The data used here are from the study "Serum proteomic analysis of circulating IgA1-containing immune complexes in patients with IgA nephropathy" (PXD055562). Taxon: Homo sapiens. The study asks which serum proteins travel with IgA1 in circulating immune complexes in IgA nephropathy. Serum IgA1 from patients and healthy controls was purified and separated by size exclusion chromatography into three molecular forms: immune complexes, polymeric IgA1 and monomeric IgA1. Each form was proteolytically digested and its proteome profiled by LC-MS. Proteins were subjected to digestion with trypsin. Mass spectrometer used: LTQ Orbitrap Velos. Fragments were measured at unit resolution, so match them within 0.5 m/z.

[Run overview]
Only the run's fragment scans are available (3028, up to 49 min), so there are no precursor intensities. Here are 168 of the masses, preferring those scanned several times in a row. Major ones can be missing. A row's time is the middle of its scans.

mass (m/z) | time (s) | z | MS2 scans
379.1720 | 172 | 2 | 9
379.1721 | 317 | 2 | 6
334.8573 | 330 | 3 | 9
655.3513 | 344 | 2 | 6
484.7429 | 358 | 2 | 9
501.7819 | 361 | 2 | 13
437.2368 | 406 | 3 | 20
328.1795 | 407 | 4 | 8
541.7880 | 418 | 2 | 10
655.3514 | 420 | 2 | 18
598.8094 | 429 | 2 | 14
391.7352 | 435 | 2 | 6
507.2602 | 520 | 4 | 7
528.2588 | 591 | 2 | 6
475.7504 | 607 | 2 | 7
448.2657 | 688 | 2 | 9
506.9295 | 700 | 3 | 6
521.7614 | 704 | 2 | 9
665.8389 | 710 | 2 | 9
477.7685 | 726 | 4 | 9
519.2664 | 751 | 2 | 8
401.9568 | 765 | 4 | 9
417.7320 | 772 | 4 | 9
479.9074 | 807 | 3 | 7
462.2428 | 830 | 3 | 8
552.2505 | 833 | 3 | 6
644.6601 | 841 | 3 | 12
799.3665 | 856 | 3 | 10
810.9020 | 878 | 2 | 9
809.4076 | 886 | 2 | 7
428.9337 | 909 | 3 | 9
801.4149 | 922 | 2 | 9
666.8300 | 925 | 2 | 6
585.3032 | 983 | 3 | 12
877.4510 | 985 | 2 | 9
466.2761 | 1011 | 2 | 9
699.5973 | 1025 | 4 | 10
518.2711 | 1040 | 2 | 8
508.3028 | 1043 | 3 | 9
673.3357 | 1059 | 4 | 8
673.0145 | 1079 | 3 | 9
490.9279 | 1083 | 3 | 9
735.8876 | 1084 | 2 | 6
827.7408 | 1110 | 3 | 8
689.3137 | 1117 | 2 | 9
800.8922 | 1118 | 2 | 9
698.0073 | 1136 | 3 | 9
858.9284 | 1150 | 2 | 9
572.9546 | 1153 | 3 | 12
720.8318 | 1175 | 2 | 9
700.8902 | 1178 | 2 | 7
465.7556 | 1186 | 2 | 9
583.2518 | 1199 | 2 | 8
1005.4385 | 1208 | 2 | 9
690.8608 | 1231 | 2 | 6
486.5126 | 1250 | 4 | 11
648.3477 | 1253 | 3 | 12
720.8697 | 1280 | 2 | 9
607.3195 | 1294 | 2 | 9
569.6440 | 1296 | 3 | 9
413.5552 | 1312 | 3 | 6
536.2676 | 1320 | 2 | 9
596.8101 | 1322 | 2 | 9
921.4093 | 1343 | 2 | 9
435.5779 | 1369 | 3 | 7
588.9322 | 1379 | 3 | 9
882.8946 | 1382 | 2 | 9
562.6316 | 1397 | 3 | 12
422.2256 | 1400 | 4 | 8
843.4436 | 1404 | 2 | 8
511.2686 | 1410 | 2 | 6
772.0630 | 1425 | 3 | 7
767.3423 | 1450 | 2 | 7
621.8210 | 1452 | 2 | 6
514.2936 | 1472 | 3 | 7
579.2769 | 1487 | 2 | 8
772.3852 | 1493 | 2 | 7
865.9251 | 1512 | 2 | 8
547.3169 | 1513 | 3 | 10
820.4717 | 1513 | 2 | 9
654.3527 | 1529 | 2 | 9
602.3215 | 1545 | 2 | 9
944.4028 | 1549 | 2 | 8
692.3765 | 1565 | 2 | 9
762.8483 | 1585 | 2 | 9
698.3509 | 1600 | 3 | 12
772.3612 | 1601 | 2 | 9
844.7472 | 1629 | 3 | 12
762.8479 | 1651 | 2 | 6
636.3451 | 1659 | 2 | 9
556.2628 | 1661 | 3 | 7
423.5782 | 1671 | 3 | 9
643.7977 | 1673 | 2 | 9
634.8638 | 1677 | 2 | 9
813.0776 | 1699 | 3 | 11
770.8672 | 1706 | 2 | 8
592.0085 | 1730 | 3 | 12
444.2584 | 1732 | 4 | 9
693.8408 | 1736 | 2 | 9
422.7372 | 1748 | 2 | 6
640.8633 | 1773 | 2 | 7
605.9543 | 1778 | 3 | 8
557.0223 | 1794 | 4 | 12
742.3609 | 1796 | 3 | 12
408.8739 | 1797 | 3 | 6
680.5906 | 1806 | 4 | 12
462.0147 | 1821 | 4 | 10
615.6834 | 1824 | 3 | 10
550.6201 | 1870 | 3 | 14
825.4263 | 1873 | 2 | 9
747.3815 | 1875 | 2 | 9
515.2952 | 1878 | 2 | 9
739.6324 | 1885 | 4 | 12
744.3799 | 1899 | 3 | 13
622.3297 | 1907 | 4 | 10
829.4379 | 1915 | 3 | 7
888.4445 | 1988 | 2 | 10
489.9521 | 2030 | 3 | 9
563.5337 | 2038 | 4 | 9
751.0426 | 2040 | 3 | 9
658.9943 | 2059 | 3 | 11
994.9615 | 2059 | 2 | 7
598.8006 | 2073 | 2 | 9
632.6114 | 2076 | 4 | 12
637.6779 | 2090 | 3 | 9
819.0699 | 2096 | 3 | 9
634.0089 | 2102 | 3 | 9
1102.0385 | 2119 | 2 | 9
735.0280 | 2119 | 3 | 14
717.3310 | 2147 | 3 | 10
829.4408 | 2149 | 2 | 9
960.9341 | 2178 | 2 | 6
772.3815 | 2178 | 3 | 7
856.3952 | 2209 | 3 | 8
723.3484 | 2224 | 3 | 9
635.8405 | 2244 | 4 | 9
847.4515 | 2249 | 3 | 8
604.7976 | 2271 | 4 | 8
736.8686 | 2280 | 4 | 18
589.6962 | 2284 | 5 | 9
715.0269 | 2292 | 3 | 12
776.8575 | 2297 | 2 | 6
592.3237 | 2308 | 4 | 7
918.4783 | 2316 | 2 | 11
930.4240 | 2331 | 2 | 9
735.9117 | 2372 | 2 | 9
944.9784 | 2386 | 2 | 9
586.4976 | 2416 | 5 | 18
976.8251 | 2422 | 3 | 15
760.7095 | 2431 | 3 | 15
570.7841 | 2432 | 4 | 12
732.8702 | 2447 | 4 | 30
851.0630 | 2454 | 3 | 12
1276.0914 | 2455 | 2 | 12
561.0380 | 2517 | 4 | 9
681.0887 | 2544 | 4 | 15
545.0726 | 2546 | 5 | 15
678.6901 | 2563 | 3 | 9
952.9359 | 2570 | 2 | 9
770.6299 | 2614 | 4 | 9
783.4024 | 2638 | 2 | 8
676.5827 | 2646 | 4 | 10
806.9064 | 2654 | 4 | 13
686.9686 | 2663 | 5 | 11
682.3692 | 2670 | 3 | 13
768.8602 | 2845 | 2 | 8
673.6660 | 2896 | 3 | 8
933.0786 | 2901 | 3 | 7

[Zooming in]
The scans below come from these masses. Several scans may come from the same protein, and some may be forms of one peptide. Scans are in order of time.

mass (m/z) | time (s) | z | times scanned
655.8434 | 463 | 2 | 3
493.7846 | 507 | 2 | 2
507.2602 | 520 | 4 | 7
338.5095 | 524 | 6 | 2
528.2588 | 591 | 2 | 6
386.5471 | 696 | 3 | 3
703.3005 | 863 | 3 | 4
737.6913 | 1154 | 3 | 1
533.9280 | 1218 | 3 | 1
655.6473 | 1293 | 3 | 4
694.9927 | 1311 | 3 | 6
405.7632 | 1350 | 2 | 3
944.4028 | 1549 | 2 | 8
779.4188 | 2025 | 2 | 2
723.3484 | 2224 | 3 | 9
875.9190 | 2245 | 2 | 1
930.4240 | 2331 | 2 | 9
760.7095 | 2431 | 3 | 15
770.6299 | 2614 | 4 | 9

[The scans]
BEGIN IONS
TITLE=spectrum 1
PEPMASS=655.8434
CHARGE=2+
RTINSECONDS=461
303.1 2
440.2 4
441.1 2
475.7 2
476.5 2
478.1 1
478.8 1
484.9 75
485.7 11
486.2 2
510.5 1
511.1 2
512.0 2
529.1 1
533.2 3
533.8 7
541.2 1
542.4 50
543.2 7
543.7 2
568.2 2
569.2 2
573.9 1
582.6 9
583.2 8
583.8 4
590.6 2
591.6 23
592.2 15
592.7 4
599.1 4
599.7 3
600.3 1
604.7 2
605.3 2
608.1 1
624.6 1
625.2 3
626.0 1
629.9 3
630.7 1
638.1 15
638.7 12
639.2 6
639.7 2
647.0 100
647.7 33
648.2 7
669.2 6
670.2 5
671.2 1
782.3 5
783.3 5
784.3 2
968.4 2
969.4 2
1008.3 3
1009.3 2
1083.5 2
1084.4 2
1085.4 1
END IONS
Possible sequences: {"VQGRSEAGAGPGPK": 0.50, "DLLQNTDAHKR": 0.05}
Protein: Immortalization up-regulated protein (IMUP, Q9GZP8), if the peptide is right
Peak labels for the first candidate: 542.4 -> y_12^2, 582.6 -> b_13^2, 583.2 -> y_7, 647.0 -> p-H2O^2, 647.7 -> p-NH3^2, 783.3 -> y_9, 784.3 -> y_9 M+1, 1008.3 -> y_11-H2O, 1009.3 -> y_11-H2O M+1, 1083.5 -> y_12

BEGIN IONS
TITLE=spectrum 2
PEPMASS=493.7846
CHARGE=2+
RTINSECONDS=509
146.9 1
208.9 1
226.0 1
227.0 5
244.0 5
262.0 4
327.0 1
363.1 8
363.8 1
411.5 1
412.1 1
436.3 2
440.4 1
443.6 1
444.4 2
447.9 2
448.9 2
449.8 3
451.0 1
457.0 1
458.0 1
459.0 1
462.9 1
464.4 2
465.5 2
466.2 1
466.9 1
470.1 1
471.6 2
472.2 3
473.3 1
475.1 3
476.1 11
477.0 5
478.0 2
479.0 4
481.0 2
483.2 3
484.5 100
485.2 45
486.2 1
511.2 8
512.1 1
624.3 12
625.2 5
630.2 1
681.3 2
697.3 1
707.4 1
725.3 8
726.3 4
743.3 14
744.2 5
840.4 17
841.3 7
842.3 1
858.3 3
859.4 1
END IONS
Possible sequences: {"SRPAVITDK": 0.99}
Protein: Apolipoprotein(a) (LPA, P08519)
Peak labels: 227.0 -> b_2-NH3, 262.0 -> y_2, 363.1 -> y_3, 476.1 -> y_4, 483.2 -> a_5, 484.5 -> p-H2O^2, 511.2 -> b_5, 512.1 -> b_5 M+1, 624.3 -> b_6, 625.2 -> b_6 M+1, 743.3 -> y_7, 744.2 -> y_7 M+1, 840.4 -> b_8, 841.3 -> b_8 M+1

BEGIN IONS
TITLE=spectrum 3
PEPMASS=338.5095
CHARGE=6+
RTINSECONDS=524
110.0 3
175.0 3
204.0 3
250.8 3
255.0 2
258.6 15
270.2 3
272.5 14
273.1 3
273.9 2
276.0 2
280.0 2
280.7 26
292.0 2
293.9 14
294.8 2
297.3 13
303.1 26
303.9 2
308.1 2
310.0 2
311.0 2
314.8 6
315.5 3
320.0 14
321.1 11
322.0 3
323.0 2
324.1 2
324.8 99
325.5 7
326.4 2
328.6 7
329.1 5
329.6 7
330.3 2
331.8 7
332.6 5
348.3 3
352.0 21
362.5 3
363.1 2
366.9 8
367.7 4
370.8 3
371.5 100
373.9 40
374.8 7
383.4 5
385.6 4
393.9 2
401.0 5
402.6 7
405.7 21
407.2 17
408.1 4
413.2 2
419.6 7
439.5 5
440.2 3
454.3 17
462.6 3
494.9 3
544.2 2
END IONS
Possible sequences: {"IRHHPEHFSGRPREDR": 0.98}
Protein: Fibronectin (FN1, P02751)
Peak labels: 270.2 -> b_2, 272.5 -> b_4^2, 324.8 -> y_8^3, 373.9 -> y_9^3, 407.2 -> b_3, 408.1 -> b_3 M+1, 454.3 -> b_7^2, 544.2 -> b_4

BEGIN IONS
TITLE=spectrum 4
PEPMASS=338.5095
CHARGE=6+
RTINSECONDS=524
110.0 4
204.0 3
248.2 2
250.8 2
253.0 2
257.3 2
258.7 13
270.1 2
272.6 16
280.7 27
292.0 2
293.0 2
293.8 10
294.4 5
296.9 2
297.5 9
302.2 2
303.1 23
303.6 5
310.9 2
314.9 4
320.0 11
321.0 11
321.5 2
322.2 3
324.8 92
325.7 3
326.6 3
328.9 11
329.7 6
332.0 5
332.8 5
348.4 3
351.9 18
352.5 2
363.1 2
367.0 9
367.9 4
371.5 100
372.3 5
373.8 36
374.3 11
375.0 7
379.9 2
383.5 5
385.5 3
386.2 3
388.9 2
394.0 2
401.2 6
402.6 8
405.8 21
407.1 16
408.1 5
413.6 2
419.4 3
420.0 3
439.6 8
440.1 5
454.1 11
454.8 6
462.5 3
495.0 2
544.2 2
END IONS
Same precursor as scan 3 and at about the same time. Shared peaks include scan 3's b_2, b_3, b_4^2, b_7^2, y_8^3 and y_9^3.
Possible sequences: {"IRHHPEHFSGRPREDR": 0.90}
Protein: Fibronectin (FN1, P02751)
Peak labels: 110.0 -> immonium H, 270.1 -> b_2, 272.6 -> b_4^2, 324.8 -> y_8^3, 373.8 -> y_9^3, 407.1 -> b_3, 408.1 -> b_3 M+1, 454.1 -> b_7^2

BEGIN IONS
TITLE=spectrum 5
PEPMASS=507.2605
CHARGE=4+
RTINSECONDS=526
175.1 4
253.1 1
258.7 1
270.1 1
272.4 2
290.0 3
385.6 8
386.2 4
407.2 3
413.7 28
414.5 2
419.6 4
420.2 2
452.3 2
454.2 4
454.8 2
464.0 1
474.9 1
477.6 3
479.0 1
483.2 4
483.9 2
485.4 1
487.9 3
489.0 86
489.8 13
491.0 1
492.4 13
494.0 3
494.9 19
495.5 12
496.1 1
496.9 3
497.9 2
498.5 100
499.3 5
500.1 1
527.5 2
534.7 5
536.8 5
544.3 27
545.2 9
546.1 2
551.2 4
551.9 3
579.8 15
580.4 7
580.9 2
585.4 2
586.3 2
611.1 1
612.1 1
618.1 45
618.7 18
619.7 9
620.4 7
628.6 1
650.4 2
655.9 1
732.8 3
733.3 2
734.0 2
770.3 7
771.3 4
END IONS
Possible sequences: {"IRHHPEHFSGRPREDR": 0.99}
Protein: Fibronectin (FN1, P02751)
Peak labels: 175.1 -> y_1, 290.0 -> y_2, 407.2 -> b_3, 413.7 -> y_10-H2O^3, 489.0 -> y_12-H2O^3, 494.9 -> y_12^3, 544.3 -> b_4, 545.2 -> b_4 M+1, 579.8 -> b_14^3, 618.1 -> b_15^3, 770.3 -> b_6, 771.3 -> b_6 M+1

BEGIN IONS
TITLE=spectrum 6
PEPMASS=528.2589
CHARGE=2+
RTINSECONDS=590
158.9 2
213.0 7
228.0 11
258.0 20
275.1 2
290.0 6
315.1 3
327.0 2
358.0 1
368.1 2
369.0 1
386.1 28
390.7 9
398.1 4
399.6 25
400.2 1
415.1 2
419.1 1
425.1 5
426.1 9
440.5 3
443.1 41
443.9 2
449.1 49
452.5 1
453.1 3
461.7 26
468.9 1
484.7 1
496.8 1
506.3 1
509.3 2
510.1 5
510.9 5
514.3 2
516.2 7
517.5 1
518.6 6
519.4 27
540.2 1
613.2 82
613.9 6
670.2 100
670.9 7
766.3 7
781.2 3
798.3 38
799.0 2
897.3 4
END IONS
Possible sequences: {"SAVQGPPERD": 0.99}
Protein: Immunoglobulin heavy constant alpha 1 (IGHA1, P01876) (or a close relative)
Peak labels: 258.0 -> b_3, 290.0 -> y_2, 386.1 -> b_4, 390.7 -> y_7-H2O^2, 399.6 -> y_7^2, 419.1 -> y_3, 425.1 -> b_5-H2O, 426.1 -> b_5-NH3, 443.1 -> b_5, 449.1 -> y_8^2, 461.7 -> b_9^2, 516.2 -> y_4, 519.4 -> p-H2O^2, 540.2 -> b_6, 613.2 -> y_5, 670.2 -> y_6, 766.3 -> b_8, 781.2 -> y_7-NH3, 798.3 -> y_7, 897.3 -> y_8

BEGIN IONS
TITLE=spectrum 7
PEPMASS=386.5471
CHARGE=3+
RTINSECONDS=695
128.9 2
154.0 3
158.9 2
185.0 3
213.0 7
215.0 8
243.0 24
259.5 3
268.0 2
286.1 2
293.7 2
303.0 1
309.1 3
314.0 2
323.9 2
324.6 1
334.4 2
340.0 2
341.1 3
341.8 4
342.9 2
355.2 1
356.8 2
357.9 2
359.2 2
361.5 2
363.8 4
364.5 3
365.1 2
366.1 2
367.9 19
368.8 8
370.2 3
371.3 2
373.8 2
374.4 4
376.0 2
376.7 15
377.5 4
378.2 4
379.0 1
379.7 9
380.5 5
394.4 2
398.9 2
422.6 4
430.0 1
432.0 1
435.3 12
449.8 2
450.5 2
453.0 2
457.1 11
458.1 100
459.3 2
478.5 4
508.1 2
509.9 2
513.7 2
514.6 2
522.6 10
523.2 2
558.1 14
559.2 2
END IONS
Possible sequences: {"ELAEEAARLR": 0.95}
Protein: Plectin (PLEC, Q15149)
Peak labels: 243.0 -> b_2, 458.1 -> y_8^2

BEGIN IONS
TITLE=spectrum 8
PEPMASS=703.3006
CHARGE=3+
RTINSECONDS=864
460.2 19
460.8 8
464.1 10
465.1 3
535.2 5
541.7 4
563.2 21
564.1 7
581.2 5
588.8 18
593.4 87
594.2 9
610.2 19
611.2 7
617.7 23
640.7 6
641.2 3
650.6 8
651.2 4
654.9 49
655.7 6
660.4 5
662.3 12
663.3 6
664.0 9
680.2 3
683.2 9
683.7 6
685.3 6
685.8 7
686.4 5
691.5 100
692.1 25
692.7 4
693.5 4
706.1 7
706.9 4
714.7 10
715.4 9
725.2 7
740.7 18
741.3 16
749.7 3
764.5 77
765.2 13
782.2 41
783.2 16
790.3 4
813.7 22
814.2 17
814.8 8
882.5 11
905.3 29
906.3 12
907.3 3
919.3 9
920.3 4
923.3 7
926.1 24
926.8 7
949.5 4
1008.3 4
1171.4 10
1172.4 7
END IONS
Possible sequences: {"EQSHVVQDCYHGDGQSYR": 0.99}
Protein: Apolipoprotein(a) (LPA, P08519)
Peak labels: 460.2 -> y_8^2, 464.1 -> b_4-H2O, 541.7 -> y_9^2, 563.2 -> b_5-H2O, 581.2 -> b_5, 588.8 -> y_15^3, 593.4 -> y_10^2, 610.2 -> y_5, 611.2 -> y_5 M+1, 617.7 -> y_16^3, 654.9 -> b_11-H2O^2, 662.3 -> b_6-H2O, 664.0 -> b_11^2, 680.2 -> b_6, 692.1 -> b_12^2, 714.7 -> y_12^2, 725.2 -> y_6, 764.5 -> y_13^2, 782.2 -> y_7, 783.2 -> y_7 M+1, 813.7 -> y_14^2, 882.5 -> y_15^2, 905.3 -> b_8-H2O, 906.3 -> b_8-H2O M+1, 919.3 -> y_8, 920.3 -> y_8 M+1, 923.3 -> b_8, 926.1 -> y_16^2, 1171.4 -> b_10-H2O, 1172.4 -> b_10-H2O M+1

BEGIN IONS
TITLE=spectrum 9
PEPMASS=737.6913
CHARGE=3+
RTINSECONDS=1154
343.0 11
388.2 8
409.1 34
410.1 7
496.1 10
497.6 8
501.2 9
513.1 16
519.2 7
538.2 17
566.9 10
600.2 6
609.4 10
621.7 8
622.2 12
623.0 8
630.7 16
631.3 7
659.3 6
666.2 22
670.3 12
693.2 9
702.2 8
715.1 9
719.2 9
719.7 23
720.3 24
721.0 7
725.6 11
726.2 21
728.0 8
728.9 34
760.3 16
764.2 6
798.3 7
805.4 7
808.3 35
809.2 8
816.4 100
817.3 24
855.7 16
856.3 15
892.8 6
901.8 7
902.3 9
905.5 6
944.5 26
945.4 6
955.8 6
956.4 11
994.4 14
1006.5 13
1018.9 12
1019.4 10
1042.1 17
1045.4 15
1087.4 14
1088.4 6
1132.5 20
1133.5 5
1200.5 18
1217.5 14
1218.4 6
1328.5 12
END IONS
Possible sequences: {"KATTVTGTPCQEWAAQEPHR": 0.99}
Protein: Apolipoprotein(a) (LPA, P08519)
Peak labels: 409.1 -> y_3, 410.1 -> y_3 M+1, 497.6 -> y_8^2, 501.2 -> b_5, 538.2 -> y_4, 600.2 -> b_12-H2O^2, 609.4 -> b_12^2, 631.3 -> a_7, 659.3 -> b_7, 666.2 -> y_5, 702.2 -> b_13^2, 720.3 -> y_6-NH3, 726.2 -> y_12^2, 728.9 -> b_14-H2O^2, 760.3 -> b_8, 764.2 -> b_15-H2O^2, 805.4 -> y_14^2, 808.3 -> y_7, 809.2 -> y_7 M+1, 855.7 -> y_15^2, 892.8 -> b_17-H2O^2, 902.3 -> b_17^2, 905.5 -> y_16^2, 956.4 -> y_17^2, 994.4 -> y_8, 1006.5 -> y_18^2, 1018.9 -> b_19^2, 1042.1 -> y_19^2, 1200.5 -> b_12-NH3, 1217.5 -> b_12, 1218.4 -> b_12 M+1

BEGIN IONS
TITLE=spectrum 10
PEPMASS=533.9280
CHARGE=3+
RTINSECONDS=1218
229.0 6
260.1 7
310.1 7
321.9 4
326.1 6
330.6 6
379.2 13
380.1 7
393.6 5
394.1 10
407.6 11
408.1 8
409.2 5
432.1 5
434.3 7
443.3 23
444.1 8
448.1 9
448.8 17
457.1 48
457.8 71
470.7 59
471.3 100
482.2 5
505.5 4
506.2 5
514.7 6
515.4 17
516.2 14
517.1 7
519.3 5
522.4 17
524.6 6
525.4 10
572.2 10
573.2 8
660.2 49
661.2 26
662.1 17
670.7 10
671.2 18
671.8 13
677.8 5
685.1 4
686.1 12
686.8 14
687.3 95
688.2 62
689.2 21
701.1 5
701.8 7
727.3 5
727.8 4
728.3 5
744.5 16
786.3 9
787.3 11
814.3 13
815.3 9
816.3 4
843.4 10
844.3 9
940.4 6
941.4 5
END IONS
Possible sequences: {"LDKACEPGVDYVYK": 0.99}
Protein: Complement C3 (C3, P01024)
Peak labels: 229.0 -> b_2, 310.1 -> y_2, 330.6 -> b_6^2, 379.2 -> b_7^2, 407.6 -> b_8^2, 457.1 -> b_9^2, 470.7 -> y_8^2, 514.7 -> b_10^2, 572.2 -> y_4, 660.2 -> b_6, 661.2 -> b_6 M+1, 686.8 -> y_12^2, 687.3 -> y_5, 727.3 -> b_13^2, 786.3 -> y_6, 814.3 -> b_8, 815.3 -> b_8 M+1, 843.4 -> y_7, 940.4 -> y_8

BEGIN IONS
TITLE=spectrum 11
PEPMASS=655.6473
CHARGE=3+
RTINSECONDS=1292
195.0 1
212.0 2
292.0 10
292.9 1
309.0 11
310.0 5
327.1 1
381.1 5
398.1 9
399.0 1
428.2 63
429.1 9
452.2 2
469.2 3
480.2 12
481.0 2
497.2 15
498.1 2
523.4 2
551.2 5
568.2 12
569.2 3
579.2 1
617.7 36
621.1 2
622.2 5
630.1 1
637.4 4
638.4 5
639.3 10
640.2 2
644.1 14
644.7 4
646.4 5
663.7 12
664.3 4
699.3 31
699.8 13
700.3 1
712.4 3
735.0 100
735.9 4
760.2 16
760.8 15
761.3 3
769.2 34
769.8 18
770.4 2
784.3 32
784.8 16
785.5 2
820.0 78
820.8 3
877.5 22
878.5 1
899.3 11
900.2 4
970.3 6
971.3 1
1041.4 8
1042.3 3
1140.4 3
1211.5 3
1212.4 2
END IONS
Possible sequences: {"NPDAVAAPYCYTRDPGVR": 0.99}
Protein: Apolipoprotein(a) (LPA, P08519)
Peak labels: 309.0 -> b_3-H2O, 327.1 -> b_3, 381.1 -> b_4-NH3, 398.1 -> b_4, 399.0 -> b_4 M+1, 428.2 -> y_4, 429.1 -> y_4 M+1, 469.2 -> a_5, 480.2 -> b_5-NH3, 481.0 -> b_5-NH3 M+1, 497.2 -> b_5, 498.1 -> b_5 M+1, 551.2 -> b_6-NH3, 568.2 -> b_6, 569.2 -> b_6 M+1, 617.7 -> y_17^3, 622.2 -> b_7-NH3, 639.3 -> b_7, 640.2 -> b_7 M+1, 663.7 -> y_11^2, 699.8 -> y_12^2, 735.0 -> y_13^2, 760.2 -> b_14-H2O^2, 769.2 -> b_14^2, 784.3 -> y_14^2, 820.0 -> y_15^2, 877.5 -> y_16^2, 899.3 -> b_9, 900.2 -> b_9 M+1, 1211.5 -> y_10-H2O, 1212.4 -> y_10-H2O M+1

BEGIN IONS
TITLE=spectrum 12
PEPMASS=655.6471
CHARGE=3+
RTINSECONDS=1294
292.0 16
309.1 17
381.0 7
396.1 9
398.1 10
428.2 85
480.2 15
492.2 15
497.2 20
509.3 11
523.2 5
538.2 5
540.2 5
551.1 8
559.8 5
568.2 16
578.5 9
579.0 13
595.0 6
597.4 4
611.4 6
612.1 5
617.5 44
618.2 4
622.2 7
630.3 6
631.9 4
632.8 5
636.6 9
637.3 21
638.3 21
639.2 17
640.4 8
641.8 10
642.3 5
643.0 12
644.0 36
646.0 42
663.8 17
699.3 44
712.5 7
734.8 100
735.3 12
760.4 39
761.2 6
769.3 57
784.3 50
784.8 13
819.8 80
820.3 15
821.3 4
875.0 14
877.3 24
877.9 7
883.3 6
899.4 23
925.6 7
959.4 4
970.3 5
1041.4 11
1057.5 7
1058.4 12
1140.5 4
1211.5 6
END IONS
The same precursor as scan 11 and at about the same time. The peaks in common include that scan's b_14^2, y_4, y_11^2, y_13^2, y_14^2, y_15^2, y_16^2 and y_17^3.
Possible sequences: {"NPDAVAAPYCYTRDPGVR": 0.99}
Protein: Apolipoprotein(a) (LPA, P08519)
Peak labels: 309.1 -> b_3-H2O, 381.0 -> b_4-NH3, 398.1 -> b_4, 428.2 -> y_4, 480.2 -> b_5-NH3, 497.2 -> b_5, 540.2 -> a_6, 551.1 -> b_6-NH3, 568.2 -> b_6, 617.5 -> y_17^3, 622.2 -> b_7-NH3, 663.8 -> y_11^2, 699.3 -> y_6, 734.8 -> y_13^2, 760.4 -> b_14-H2O^2, 769.3 -> b_14^2, 784.3 -> y_14^2, 819.8 -> y_15^2, 877.3 -> y_16^2, 899.4 -> b_9, 1211.5 -> y_10-H2O

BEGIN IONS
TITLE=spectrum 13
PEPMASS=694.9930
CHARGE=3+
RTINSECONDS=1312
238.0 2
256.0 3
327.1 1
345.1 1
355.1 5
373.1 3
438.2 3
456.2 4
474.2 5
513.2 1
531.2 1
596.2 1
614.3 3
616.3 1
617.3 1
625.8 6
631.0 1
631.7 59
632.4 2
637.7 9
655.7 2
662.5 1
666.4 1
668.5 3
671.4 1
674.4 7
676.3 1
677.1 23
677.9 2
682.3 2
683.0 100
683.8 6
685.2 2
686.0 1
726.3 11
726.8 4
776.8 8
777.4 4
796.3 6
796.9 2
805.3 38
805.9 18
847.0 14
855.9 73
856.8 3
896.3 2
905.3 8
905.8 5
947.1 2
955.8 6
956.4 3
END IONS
Relative to scan 9, the neutral mass is about 128.09 Da lighter. Recurring here: scan 9's y_12^2, y_14^2 and y_15^2. Moved by the same mass: that scan's b_5 to 373.1 (b_4 here).
Possible sequences: {"ATTVTGTPCQEWAAQEPHR": 0.90}
Protein: Apolipoprotein(a) (LPA, P08519)
Peak labels: 256.0 -> b_3-H2O, 355.1 -> b_4-H2O, 373.1 -> b_4, 456.2 -> b_5-H2O, 474.2 -> b_5, 614.3 -> b_7-H2O, 637.7 -> y_17^3, 726.3 -> y_12^2, 776.8 -> y_13^2, 805.3 -> y_14^2, 847.0 -> y_15-H2O^2, 855.9 -> y_15^2

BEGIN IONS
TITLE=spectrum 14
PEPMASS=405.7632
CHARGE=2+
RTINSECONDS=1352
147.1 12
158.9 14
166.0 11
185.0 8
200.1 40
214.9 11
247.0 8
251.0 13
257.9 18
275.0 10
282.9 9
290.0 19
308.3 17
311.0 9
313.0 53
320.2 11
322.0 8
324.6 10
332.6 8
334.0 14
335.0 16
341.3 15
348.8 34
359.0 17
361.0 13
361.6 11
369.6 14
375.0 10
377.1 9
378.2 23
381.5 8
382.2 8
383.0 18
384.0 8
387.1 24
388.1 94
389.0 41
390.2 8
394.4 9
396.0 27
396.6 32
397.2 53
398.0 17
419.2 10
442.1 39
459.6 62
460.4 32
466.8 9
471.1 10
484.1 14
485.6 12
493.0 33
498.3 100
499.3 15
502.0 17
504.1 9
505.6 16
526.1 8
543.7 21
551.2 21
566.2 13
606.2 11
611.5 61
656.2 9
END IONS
Possible sequences: {"KAITHLK": 0.95}
Protein: Actin-like protein 10 (ACTL10, Q5JWF8)
Peak labels: 147.1 -> y_1, 200.1 -> b_2, 313.0 -> b_3, 396.6 -> p-H2O^2, 498.3 -> y_4, 499.3 -> y_4 M+1, 551.2 -> b_5, 611.5 -> y_5

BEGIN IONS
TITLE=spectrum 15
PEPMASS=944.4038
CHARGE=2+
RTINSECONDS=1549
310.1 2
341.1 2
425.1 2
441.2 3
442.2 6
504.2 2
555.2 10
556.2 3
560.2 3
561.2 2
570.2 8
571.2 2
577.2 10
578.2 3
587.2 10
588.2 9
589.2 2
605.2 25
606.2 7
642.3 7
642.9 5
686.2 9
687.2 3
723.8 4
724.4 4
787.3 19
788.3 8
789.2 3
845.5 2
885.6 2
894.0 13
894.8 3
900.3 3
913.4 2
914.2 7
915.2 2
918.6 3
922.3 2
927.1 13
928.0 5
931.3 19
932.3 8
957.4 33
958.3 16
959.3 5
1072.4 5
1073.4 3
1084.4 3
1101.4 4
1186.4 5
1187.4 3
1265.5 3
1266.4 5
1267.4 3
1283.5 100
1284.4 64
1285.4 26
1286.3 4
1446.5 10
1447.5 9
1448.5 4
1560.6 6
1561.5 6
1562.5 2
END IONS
Possible sequences: {"TPENYPNDGLTMNYCR": 0.99}
Protein: Apolipoprotein(a) (LPA, P08519)
Peak labels: 310.1 -> b_3-H2O, 425.1 -> b_4-NH3, 441.2 -> y_3, 442.2 -> b_4, 555.2 -> y_4, 556.2 -> y_4 M+1, 577.2 -> a_5, 587.2 -> b_5-H2O, 605.2 -> b_5, 606.2 -> b_5 M+1, 642.3 -> y_11^2, 686.2 -> y_5, 687.2 -> y_5 M+1, 723.8 -> y_12^2, 787.3 -> y_6, 788.3 -> y_6 M+1, 845.5 -> y_14^2, 894.0 -> y_15^2, 900.3 -> y_7, 913.4 -> b_8-H2O, 914.2 -> b_8-NH3, 915.2 -> b_8-NH3 M+1, 931.3 -> b_8, 932.3 -> b_8 M+1, 957.4 -> y_8, 958.3 -> y_8 M+1, 1072.4 -> y_9, 1073.4 -> y_9 M+1, 1084.4 -> b_10-NH3, 1101.4 -> b_10, 1186.4 -> y_10, 1187.4 -> y_10 M+1, 1265.5 -> y_11-H2O, 1266.4 -> y_11-NH3, 1267.4 -> y_11-NH3 M+1, 1283.5 -> y_11, 1284.4 -> y_11 M+1, 1446.5 -> y_12, 1447.5 -> y_12 M+1, 1560.6 -> y_13, 1561.5 -> y_13 M+1

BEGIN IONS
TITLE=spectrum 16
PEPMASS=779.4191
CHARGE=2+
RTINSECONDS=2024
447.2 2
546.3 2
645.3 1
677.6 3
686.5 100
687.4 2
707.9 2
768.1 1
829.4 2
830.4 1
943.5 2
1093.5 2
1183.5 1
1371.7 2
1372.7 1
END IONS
Possible sequences: {"SVPGCEGVALVVAQTK": 0.90}
Protein: IgGFc-binding protein (FCGBP, Q9Y6R7)
Peak labels: 447.2 -> y_4, 546.3 -> y_5, 645.3 -> y_6, 686.5 -> y_14^2, 1093.5 -> b_12-H2O, 1371.7 -> y_14, 1372.7 -> y_14 M+1

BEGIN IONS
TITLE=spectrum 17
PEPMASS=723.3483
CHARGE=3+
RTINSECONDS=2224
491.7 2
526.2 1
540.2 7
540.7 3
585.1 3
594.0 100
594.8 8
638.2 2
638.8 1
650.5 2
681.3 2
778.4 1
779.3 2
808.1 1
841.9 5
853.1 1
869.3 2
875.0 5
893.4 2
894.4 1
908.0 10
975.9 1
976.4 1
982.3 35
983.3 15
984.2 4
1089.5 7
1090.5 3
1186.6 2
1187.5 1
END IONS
Possible sequences: none found

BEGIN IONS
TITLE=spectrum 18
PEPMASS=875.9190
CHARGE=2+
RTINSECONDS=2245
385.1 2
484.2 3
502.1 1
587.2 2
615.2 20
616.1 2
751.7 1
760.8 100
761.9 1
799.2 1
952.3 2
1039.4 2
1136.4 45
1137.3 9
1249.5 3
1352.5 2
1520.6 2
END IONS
Possible sequences: {"VMPACLPSPDYMVTAR": 0.90}
Protein: Apolipoprotein(a) (LPA, P08519)
Peak labels: 484.2 -> b_5-H2O, 502.1 -> b_5, 587.2 -> a_6, 615.2 -> b_6, 616.1 -> b_6 M+1, 760.8 -> y_14^2, 799.2 -> b_8, 952.3 -> y_8, 1039.4 -> y_9, 1136.4 -> y_10, 1137.3 -> y_10 M+1, 1249.5 -> y_11, 1352.5 -> y_12, 1520.6 -> y_14

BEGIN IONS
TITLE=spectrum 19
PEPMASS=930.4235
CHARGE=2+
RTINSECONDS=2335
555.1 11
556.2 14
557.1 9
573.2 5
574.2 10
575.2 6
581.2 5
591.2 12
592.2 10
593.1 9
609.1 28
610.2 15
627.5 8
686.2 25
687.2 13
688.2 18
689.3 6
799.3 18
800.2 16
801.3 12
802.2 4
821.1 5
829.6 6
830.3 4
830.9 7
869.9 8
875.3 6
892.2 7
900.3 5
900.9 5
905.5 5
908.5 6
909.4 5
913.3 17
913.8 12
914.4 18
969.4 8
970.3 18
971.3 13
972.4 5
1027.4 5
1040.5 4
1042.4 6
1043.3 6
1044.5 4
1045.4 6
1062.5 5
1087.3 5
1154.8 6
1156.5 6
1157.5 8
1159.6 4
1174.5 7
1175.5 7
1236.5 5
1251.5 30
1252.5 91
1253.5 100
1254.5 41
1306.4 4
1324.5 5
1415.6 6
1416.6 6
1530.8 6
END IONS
Possible sequences: {"TTENYPNAGLIMNYCR": 0.99}
Protein: Apolipoprotein(a) (LPA, P08519)
Peak labels: 555.1 -> y_4, 581.2 -> a_5, 591.2 -> b_5-H2O, 609.1 -> b_5, 610.2 -> b_5 M+1, 686.2 -> y_5, 687.2 -> y_5 M+1, 688.2 -> b_6-H2O, 799.3 -> y_6, 969.4 -> y_8, 1040.5 -> y_9, 1156.5 -> b_11-H2O, 1157.5 -> b_11-NH3, 1174.5 -> b_11, 1251.5 -> y_11

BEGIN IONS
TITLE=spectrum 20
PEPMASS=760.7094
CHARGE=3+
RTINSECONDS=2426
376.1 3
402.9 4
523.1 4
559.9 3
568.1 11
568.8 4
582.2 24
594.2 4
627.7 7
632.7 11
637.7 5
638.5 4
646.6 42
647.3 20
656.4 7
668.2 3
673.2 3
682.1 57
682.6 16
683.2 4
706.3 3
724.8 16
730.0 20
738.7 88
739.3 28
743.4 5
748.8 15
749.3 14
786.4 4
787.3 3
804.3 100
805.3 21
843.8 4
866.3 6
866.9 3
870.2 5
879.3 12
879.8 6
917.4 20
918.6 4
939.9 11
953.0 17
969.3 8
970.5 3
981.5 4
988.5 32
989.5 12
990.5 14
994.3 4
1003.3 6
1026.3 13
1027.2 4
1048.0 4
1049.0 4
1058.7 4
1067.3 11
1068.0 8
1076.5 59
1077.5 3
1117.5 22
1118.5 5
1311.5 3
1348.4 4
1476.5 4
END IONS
Possible sequences: {"KGDTFSCMVGHEALPLAFTQK": 0.99}
Protein: Immunoglobulin heavy constant alpha 1 (IGHA1, P01876)
Peak labels: 376.1 -> y_3, 523.1 -> y_4, 582.2 -> b_11^2, 594.2 -> y_5, 627.7 -> y_11^2, 637.7 -> b_12-H2O^2, 646.6 -> b_12^2, 656.4 -> y_12^2, 673.2 -> b_13-H2O^2, 682.1 -> b_13^2, 730.0 -> b_14-H2O^2, 738.7 -> b_14^2, 786.4 -> y_7-H2O, 804.3 -> y_7, 805.3 -> y_7 M+1, 843.8 -> b_16^2, 866.3 -> y_16^2, 870.2 -> b_8, 879.3 -> b_17^2, 917.4 -> y_8, 918.6 -> y_8 M+1, 939.9 -> y_17^2, 953.0 -> b_18^2, 969.3 -> b_9, 981.5 -> y_18-H2O^2, 988.5 -> y_9, 989.5 -> y_9 M+1, 990.5 -> y_18^2, 1003.3 -> b_19^2, 1026.3 -> b_10, 1027.2 -> b_10 M+1, 1048.0 -> y_19^2, 1067.3 -> b_20^2 or y_20-H2O^2, 1076.5 -> y_20^2, 1117.5 -> y_10, 1118.5 -> y_10 M+1, 1311.5 -> y_12, 1476.5 -> b_14

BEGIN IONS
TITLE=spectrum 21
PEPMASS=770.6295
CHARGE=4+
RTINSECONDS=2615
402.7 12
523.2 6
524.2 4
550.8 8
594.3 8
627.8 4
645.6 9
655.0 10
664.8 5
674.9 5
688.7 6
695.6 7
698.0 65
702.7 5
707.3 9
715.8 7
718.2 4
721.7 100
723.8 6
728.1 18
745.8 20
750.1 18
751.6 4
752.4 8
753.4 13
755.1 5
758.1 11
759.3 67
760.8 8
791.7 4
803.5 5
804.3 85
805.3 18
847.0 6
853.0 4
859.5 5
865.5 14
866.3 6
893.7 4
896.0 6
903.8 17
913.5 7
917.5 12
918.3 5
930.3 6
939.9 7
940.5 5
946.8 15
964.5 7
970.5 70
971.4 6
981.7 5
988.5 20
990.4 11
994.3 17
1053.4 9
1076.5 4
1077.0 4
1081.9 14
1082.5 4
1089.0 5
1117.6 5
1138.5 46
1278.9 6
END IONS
Against scan 20, this peptide measures about 799.38 Da heavier. Recurring here: scan 20's y_7, y_8, y_9, y_10, y_11^2, y_17^2, y_18^2 and y_20^2. Moved by the same mass, divided by the ion's charge: that scan's b_13^2 to 1081.9 (b_20^2 here), b_14^2 to 1138.5 (b_21^2 here), b_17^2 to 1278.9 (b_24^2 here).
Possible sequences: {"VAAEDWKKGDTFSCMVGHEALPLAFTQK": 0.99}
Protein: Immunoglobulin heavy constant alpha 1 (IGHA1, P01876)
Peak labels: 402.7 -> y_7^2, 523.2 -> y_4, 550.8 -> b_10^2, 594.3 -> y_5, 627.8 -> y_11^2, 674.9 -> b_12^2, 698.0 -> b_19^3, 707.3 -> y_6, 721.7 -> b_20^3, 759.3 -> b_21^3, 804.3 -> y_7, 805.3 -> y_7 M+1, 865.5 -> y_23^3, 903.8 -> y_24^3, 913.5 -> b_17^2, 917.5 -> y_8, 918.3 -> y_8 M+1, 939.9 -> y_17^2, 946.8 -> y_25^3, 970.5 -> y_26^3 or y_9-H2O, 988.5 -> y_9, 990.4 -> y_18^2, 994.3 -> y_27^3, 1076.5 -> y_20^2, 1081.9 -> b_20^2, 1117.6 -> y_10, 1138.5 -> b_21^2, 1278.9 -> b_24^2

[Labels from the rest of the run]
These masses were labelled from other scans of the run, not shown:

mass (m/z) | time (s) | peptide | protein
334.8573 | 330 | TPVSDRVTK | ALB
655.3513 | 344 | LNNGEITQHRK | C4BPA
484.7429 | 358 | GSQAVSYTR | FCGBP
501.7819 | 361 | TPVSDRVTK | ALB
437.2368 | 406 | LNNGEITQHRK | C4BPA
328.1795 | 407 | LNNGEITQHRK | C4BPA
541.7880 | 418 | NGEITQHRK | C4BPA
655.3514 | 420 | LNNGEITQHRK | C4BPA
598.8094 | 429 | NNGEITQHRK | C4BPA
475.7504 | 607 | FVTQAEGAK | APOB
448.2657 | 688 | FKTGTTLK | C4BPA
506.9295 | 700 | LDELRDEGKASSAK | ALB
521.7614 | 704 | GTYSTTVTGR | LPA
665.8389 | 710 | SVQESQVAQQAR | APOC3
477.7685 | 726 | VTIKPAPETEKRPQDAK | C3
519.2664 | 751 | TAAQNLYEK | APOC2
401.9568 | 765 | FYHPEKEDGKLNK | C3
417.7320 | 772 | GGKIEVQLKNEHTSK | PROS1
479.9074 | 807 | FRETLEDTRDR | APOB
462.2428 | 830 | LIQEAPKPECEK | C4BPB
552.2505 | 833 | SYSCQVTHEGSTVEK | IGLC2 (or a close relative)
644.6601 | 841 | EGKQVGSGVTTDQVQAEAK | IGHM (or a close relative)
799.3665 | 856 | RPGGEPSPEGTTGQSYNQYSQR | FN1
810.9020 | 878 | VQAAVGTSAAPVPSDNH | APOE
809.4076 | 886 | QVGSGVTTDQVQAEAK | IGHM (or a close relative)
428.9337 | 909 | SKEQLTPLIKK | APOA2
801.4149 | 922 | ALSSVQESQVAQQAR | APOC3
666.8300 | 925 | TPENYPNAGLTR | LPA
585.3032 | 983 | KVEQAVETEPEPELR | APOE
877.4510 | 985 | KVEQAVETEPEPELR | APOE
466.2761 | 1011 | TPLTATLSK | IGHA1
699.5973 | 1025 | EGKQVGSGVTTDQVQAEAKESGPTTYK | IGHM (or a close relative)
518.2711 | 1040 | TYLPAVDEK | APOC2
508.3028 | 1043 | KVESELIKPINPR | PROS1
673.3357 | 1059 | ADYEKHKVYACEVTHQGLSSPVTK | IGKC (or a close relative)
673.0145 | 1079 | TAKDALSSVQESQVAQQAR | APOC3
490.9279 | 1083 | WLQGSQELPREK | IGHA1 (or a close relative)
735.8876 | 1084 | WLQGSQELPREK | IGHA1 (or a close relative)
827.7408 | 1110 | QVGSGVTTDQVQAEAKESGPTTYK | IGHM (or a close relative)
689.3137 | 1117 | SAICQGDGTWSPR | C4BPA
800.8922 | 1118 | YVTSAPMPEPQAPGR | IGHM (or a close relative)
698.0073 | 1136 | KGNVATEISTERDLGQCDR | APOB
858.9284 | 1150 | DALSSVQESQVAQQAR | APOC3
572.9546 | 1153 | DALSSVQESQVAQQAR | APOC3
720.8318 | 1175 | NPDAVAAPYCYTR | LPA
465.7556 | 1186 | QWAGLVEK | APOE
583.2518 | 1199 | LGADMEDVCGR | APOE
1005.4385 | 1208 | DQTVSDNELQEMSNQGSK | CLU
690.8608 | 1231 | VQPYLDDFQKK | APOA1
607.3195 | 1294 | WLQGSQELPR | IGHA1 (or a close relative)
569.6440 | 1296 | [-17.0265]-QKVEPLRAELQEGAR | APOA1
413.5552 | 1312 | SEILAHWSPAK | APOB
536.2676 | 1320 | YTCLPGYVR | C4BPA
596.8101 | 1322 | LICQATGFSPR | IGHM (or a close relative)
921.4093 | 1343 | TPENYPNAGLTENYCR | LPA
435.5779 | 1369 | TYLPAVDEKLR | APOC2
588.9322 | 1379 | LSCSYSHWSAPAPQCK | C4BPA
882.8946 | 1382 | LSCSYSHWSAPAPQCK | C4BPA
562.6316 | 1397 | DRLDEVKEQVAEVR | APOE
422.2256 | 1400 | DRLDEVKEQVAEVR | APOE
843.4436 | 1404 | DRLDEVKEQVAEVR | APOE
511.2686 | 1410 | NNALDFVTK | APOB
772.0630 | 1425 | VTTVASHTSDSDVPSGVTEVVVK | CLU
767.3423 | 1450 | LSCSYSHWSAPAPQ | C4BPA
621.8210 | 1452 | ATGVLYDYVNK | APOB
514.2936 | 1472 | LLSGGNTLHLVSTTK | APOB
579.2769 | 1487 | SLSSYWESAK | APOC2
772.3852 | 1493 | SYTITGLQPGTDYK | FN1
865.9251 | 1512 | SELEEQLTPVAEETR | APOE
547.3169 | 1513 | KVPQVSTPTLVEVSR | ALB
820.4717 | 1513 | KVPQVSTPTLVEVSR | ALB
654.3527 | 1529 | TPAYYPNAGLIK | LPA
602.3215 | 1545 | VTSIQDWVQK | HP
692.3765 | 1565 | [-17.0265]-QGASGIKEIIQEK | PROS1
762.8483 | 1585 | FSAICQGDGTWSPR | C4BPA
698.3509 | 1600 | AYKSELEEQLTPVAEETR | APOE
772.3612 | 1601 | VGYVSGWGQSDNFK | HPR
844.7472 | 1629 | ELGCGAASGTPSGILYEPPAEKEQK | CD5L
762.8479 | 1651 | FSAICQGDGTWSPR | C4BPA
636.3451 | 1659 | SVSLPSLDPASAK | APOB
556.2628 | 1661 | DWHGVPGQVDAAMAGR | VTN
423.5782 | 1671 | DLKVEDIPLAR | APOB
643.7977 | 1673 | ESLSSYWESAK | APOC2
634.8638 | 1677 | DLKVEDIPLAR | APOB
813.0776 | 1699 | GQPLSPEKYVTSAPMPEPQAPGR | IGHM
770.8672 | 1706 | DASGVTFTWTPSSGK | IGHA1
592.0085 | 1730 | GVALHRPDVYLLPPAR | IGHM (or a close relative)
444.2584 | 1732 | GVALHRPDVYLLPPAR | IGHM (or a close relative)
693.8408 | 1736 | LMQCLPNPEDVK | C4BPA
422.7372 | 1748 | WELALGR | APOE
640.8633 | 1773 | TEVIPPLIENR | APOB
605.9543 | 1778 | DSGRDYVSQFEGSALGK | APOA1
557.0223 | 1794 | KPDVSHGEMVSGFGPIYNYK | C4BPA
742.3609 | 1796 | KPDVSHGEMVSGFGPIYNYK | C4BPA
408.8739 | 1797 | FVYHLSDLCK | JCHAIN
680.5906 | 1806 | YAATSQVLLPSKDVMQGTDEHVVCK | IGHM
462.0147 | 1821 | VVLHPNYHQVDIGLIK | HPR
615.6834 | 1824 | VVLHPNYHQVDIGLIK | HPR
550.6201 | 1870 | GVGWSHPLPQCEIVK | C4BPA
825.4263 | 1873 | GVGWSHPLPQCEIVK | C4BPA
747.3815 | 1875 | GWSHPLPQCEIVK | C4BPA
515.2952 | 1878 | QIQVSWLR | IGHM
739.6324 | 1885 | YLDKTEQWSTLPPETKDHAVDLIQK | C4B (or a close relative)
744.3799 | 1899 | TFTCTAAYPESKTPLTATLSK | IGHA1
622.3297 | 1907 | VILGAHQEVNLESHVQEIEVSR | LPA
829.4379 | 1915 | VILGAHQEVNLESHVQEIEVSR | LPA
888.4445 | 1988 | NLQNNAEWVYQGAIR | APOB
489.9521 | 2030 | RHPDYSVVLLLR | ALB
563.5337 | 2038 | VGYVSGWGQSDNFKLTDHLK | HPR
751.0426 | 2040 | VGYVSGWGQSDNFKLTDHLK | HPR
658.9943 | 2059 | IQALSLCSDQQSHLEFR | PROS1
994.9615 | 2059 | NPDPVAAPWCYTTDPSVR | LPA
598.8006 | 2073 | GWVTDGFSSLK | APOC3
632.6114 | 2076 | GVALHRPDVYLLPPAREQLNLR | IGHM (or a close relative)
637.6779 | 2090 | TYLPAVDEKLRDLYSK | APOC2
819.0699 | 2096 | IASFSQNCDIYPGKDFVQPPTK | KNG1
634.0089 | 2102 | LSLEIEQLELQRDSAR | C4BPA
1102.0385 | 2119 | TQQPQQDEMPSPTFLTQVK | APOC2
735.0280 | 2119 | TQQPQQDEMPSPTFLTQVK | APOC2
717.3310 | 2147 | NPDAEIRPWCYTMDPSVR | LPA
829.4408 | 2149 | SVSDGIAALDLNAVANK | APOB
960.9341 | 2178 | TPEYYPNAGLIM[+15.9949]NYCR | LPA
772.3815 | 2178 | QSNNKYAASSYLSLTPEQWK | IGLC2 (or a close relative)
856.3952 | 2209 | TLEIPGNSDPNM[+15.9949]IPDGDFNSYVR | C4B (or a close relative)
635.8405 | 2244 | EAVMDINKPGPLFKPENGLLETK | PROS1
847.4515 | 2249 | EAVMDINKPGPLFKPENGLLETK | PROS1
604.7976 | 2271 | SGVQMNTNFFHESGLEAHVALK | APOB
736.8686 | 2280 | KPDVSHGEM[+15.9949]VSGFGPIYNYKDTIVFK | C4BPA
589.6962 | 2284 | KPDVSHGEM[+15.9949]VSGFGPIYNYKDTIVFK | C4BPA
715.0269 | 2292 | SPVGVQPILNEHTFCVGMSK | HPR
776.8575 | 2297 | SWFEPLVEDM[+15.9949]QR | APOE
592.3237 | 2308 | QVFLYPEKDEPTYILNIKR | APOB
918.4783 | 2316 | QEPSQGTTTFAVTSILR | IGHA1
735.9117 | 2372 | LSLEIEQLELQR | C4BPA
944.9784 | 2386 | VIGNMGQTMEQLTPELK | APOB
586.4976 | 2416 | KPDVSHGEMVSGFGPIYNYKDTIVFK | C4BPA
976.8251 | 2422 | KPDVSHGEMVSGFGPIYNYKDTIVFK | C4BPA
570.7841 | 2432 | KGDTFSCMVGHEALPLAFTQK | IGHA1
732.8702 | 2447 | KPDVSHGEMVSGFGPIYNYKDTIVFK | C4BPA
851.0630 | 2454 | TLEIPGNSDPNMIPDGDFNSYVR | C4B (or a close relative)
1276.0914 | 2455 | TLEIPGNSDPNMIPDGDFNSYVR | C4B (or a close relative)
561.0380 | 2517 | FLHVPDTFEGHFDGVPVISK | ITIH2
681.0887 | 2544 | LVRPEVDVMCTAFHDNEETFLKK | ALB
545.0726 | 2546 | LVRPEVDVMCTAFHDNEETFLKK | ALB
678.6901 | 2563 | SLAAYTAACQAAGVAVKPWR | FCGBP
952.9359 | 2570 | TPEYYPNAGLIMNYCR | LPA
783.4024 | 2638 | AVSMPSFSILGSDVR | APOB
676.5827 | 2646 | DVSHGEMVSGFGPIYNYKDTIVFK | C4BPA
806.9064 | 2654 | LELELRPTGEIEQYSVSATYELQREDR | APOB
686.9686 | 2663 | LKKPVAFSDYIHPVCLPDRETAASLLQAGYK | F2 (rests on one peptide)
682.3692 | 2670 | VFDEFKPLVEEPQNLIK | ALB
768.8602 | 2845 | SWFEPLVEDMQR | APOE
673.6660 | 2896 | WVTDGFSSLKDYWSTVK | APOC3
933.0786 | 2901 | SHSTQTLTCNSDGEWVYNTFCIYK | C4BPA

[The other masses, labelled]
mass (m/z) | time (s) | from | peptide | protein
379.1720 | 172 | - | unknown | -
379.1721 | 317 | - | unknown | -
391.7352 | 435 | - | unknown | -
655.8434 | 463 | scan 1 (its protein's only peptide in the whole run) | VQGRSEAGAGPGPK (uncertain) | IMUP, if the peptide is right (rests on one peptide)
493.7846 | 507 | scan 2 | SRPAVITDK | LPA
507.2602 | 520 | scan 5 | IRHHPEHFSGRPREDR | FN1
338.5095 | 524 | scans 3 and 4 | IRHHPEHFSGRPREDR | FN1
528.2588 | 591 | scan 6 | SAVQGPPERD | IGHA1 (or a close relative)
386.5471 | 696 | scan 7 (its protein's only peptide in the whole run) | ELAEEAARLR | PLEC (rests on one peptide)
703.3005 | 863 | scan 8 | EQSHVVQDCYHGDGQSYR | LPA
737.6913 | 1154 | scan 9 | KATTVTGTPCQEWAAQEPHR | LPA
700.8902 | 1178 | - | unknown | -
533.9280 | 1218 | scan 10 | LDKACEPGVDYVYK | C3
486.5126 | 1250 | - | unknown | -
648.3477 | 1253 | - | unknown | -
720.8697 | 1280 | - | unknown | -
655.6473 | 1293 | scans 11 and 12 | NPDAVAAPYCYTRDPGVR | LPA
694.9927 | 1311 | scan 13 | ATTVTGTPCQEWAAQEPHR | LPA
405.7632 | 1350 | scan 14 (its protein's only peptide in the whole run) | KAITHLK | ACTL10 (rests on one peptide)
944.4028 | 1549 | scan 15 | TPENYPNDGLTMNYCR | LPA
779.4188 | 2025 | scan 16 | SVPGCEGVALVVAQTK | FCGBP
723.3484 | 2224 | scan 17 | unknown | -
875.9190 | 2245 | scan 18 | VMPACLPSPDYMVTAR | LPA
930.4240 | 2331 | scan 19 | TTENYPNAGLIMNYCR | LPA
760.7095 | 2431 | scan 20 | KGDTFSCMVGHEALPLAFTQK | IGHA1
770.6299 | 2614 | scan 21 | VAAEDWKKGDTFSCMVGHEALPLAFTQK | IGHA1

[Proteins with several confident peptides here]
- Scans 2, 8, 9, 11, 12, 13, 15, 18 and 19: 8 peptides of Apolipoprotein(a) (LPA, P08519). These scans cover residues 20-37, 63-96, 1651-1666, 1732-1751 and 1911-1935 of its 2040 residues.
- Scans 6, 20 and 21: 3 peptides of Immunoglobulin heavy constant alpha 1 (IGHA1, P01876). These scans cover residues 169-178 and 300-327 of its 398 residues. 1 of the peptides could also come from a close relative.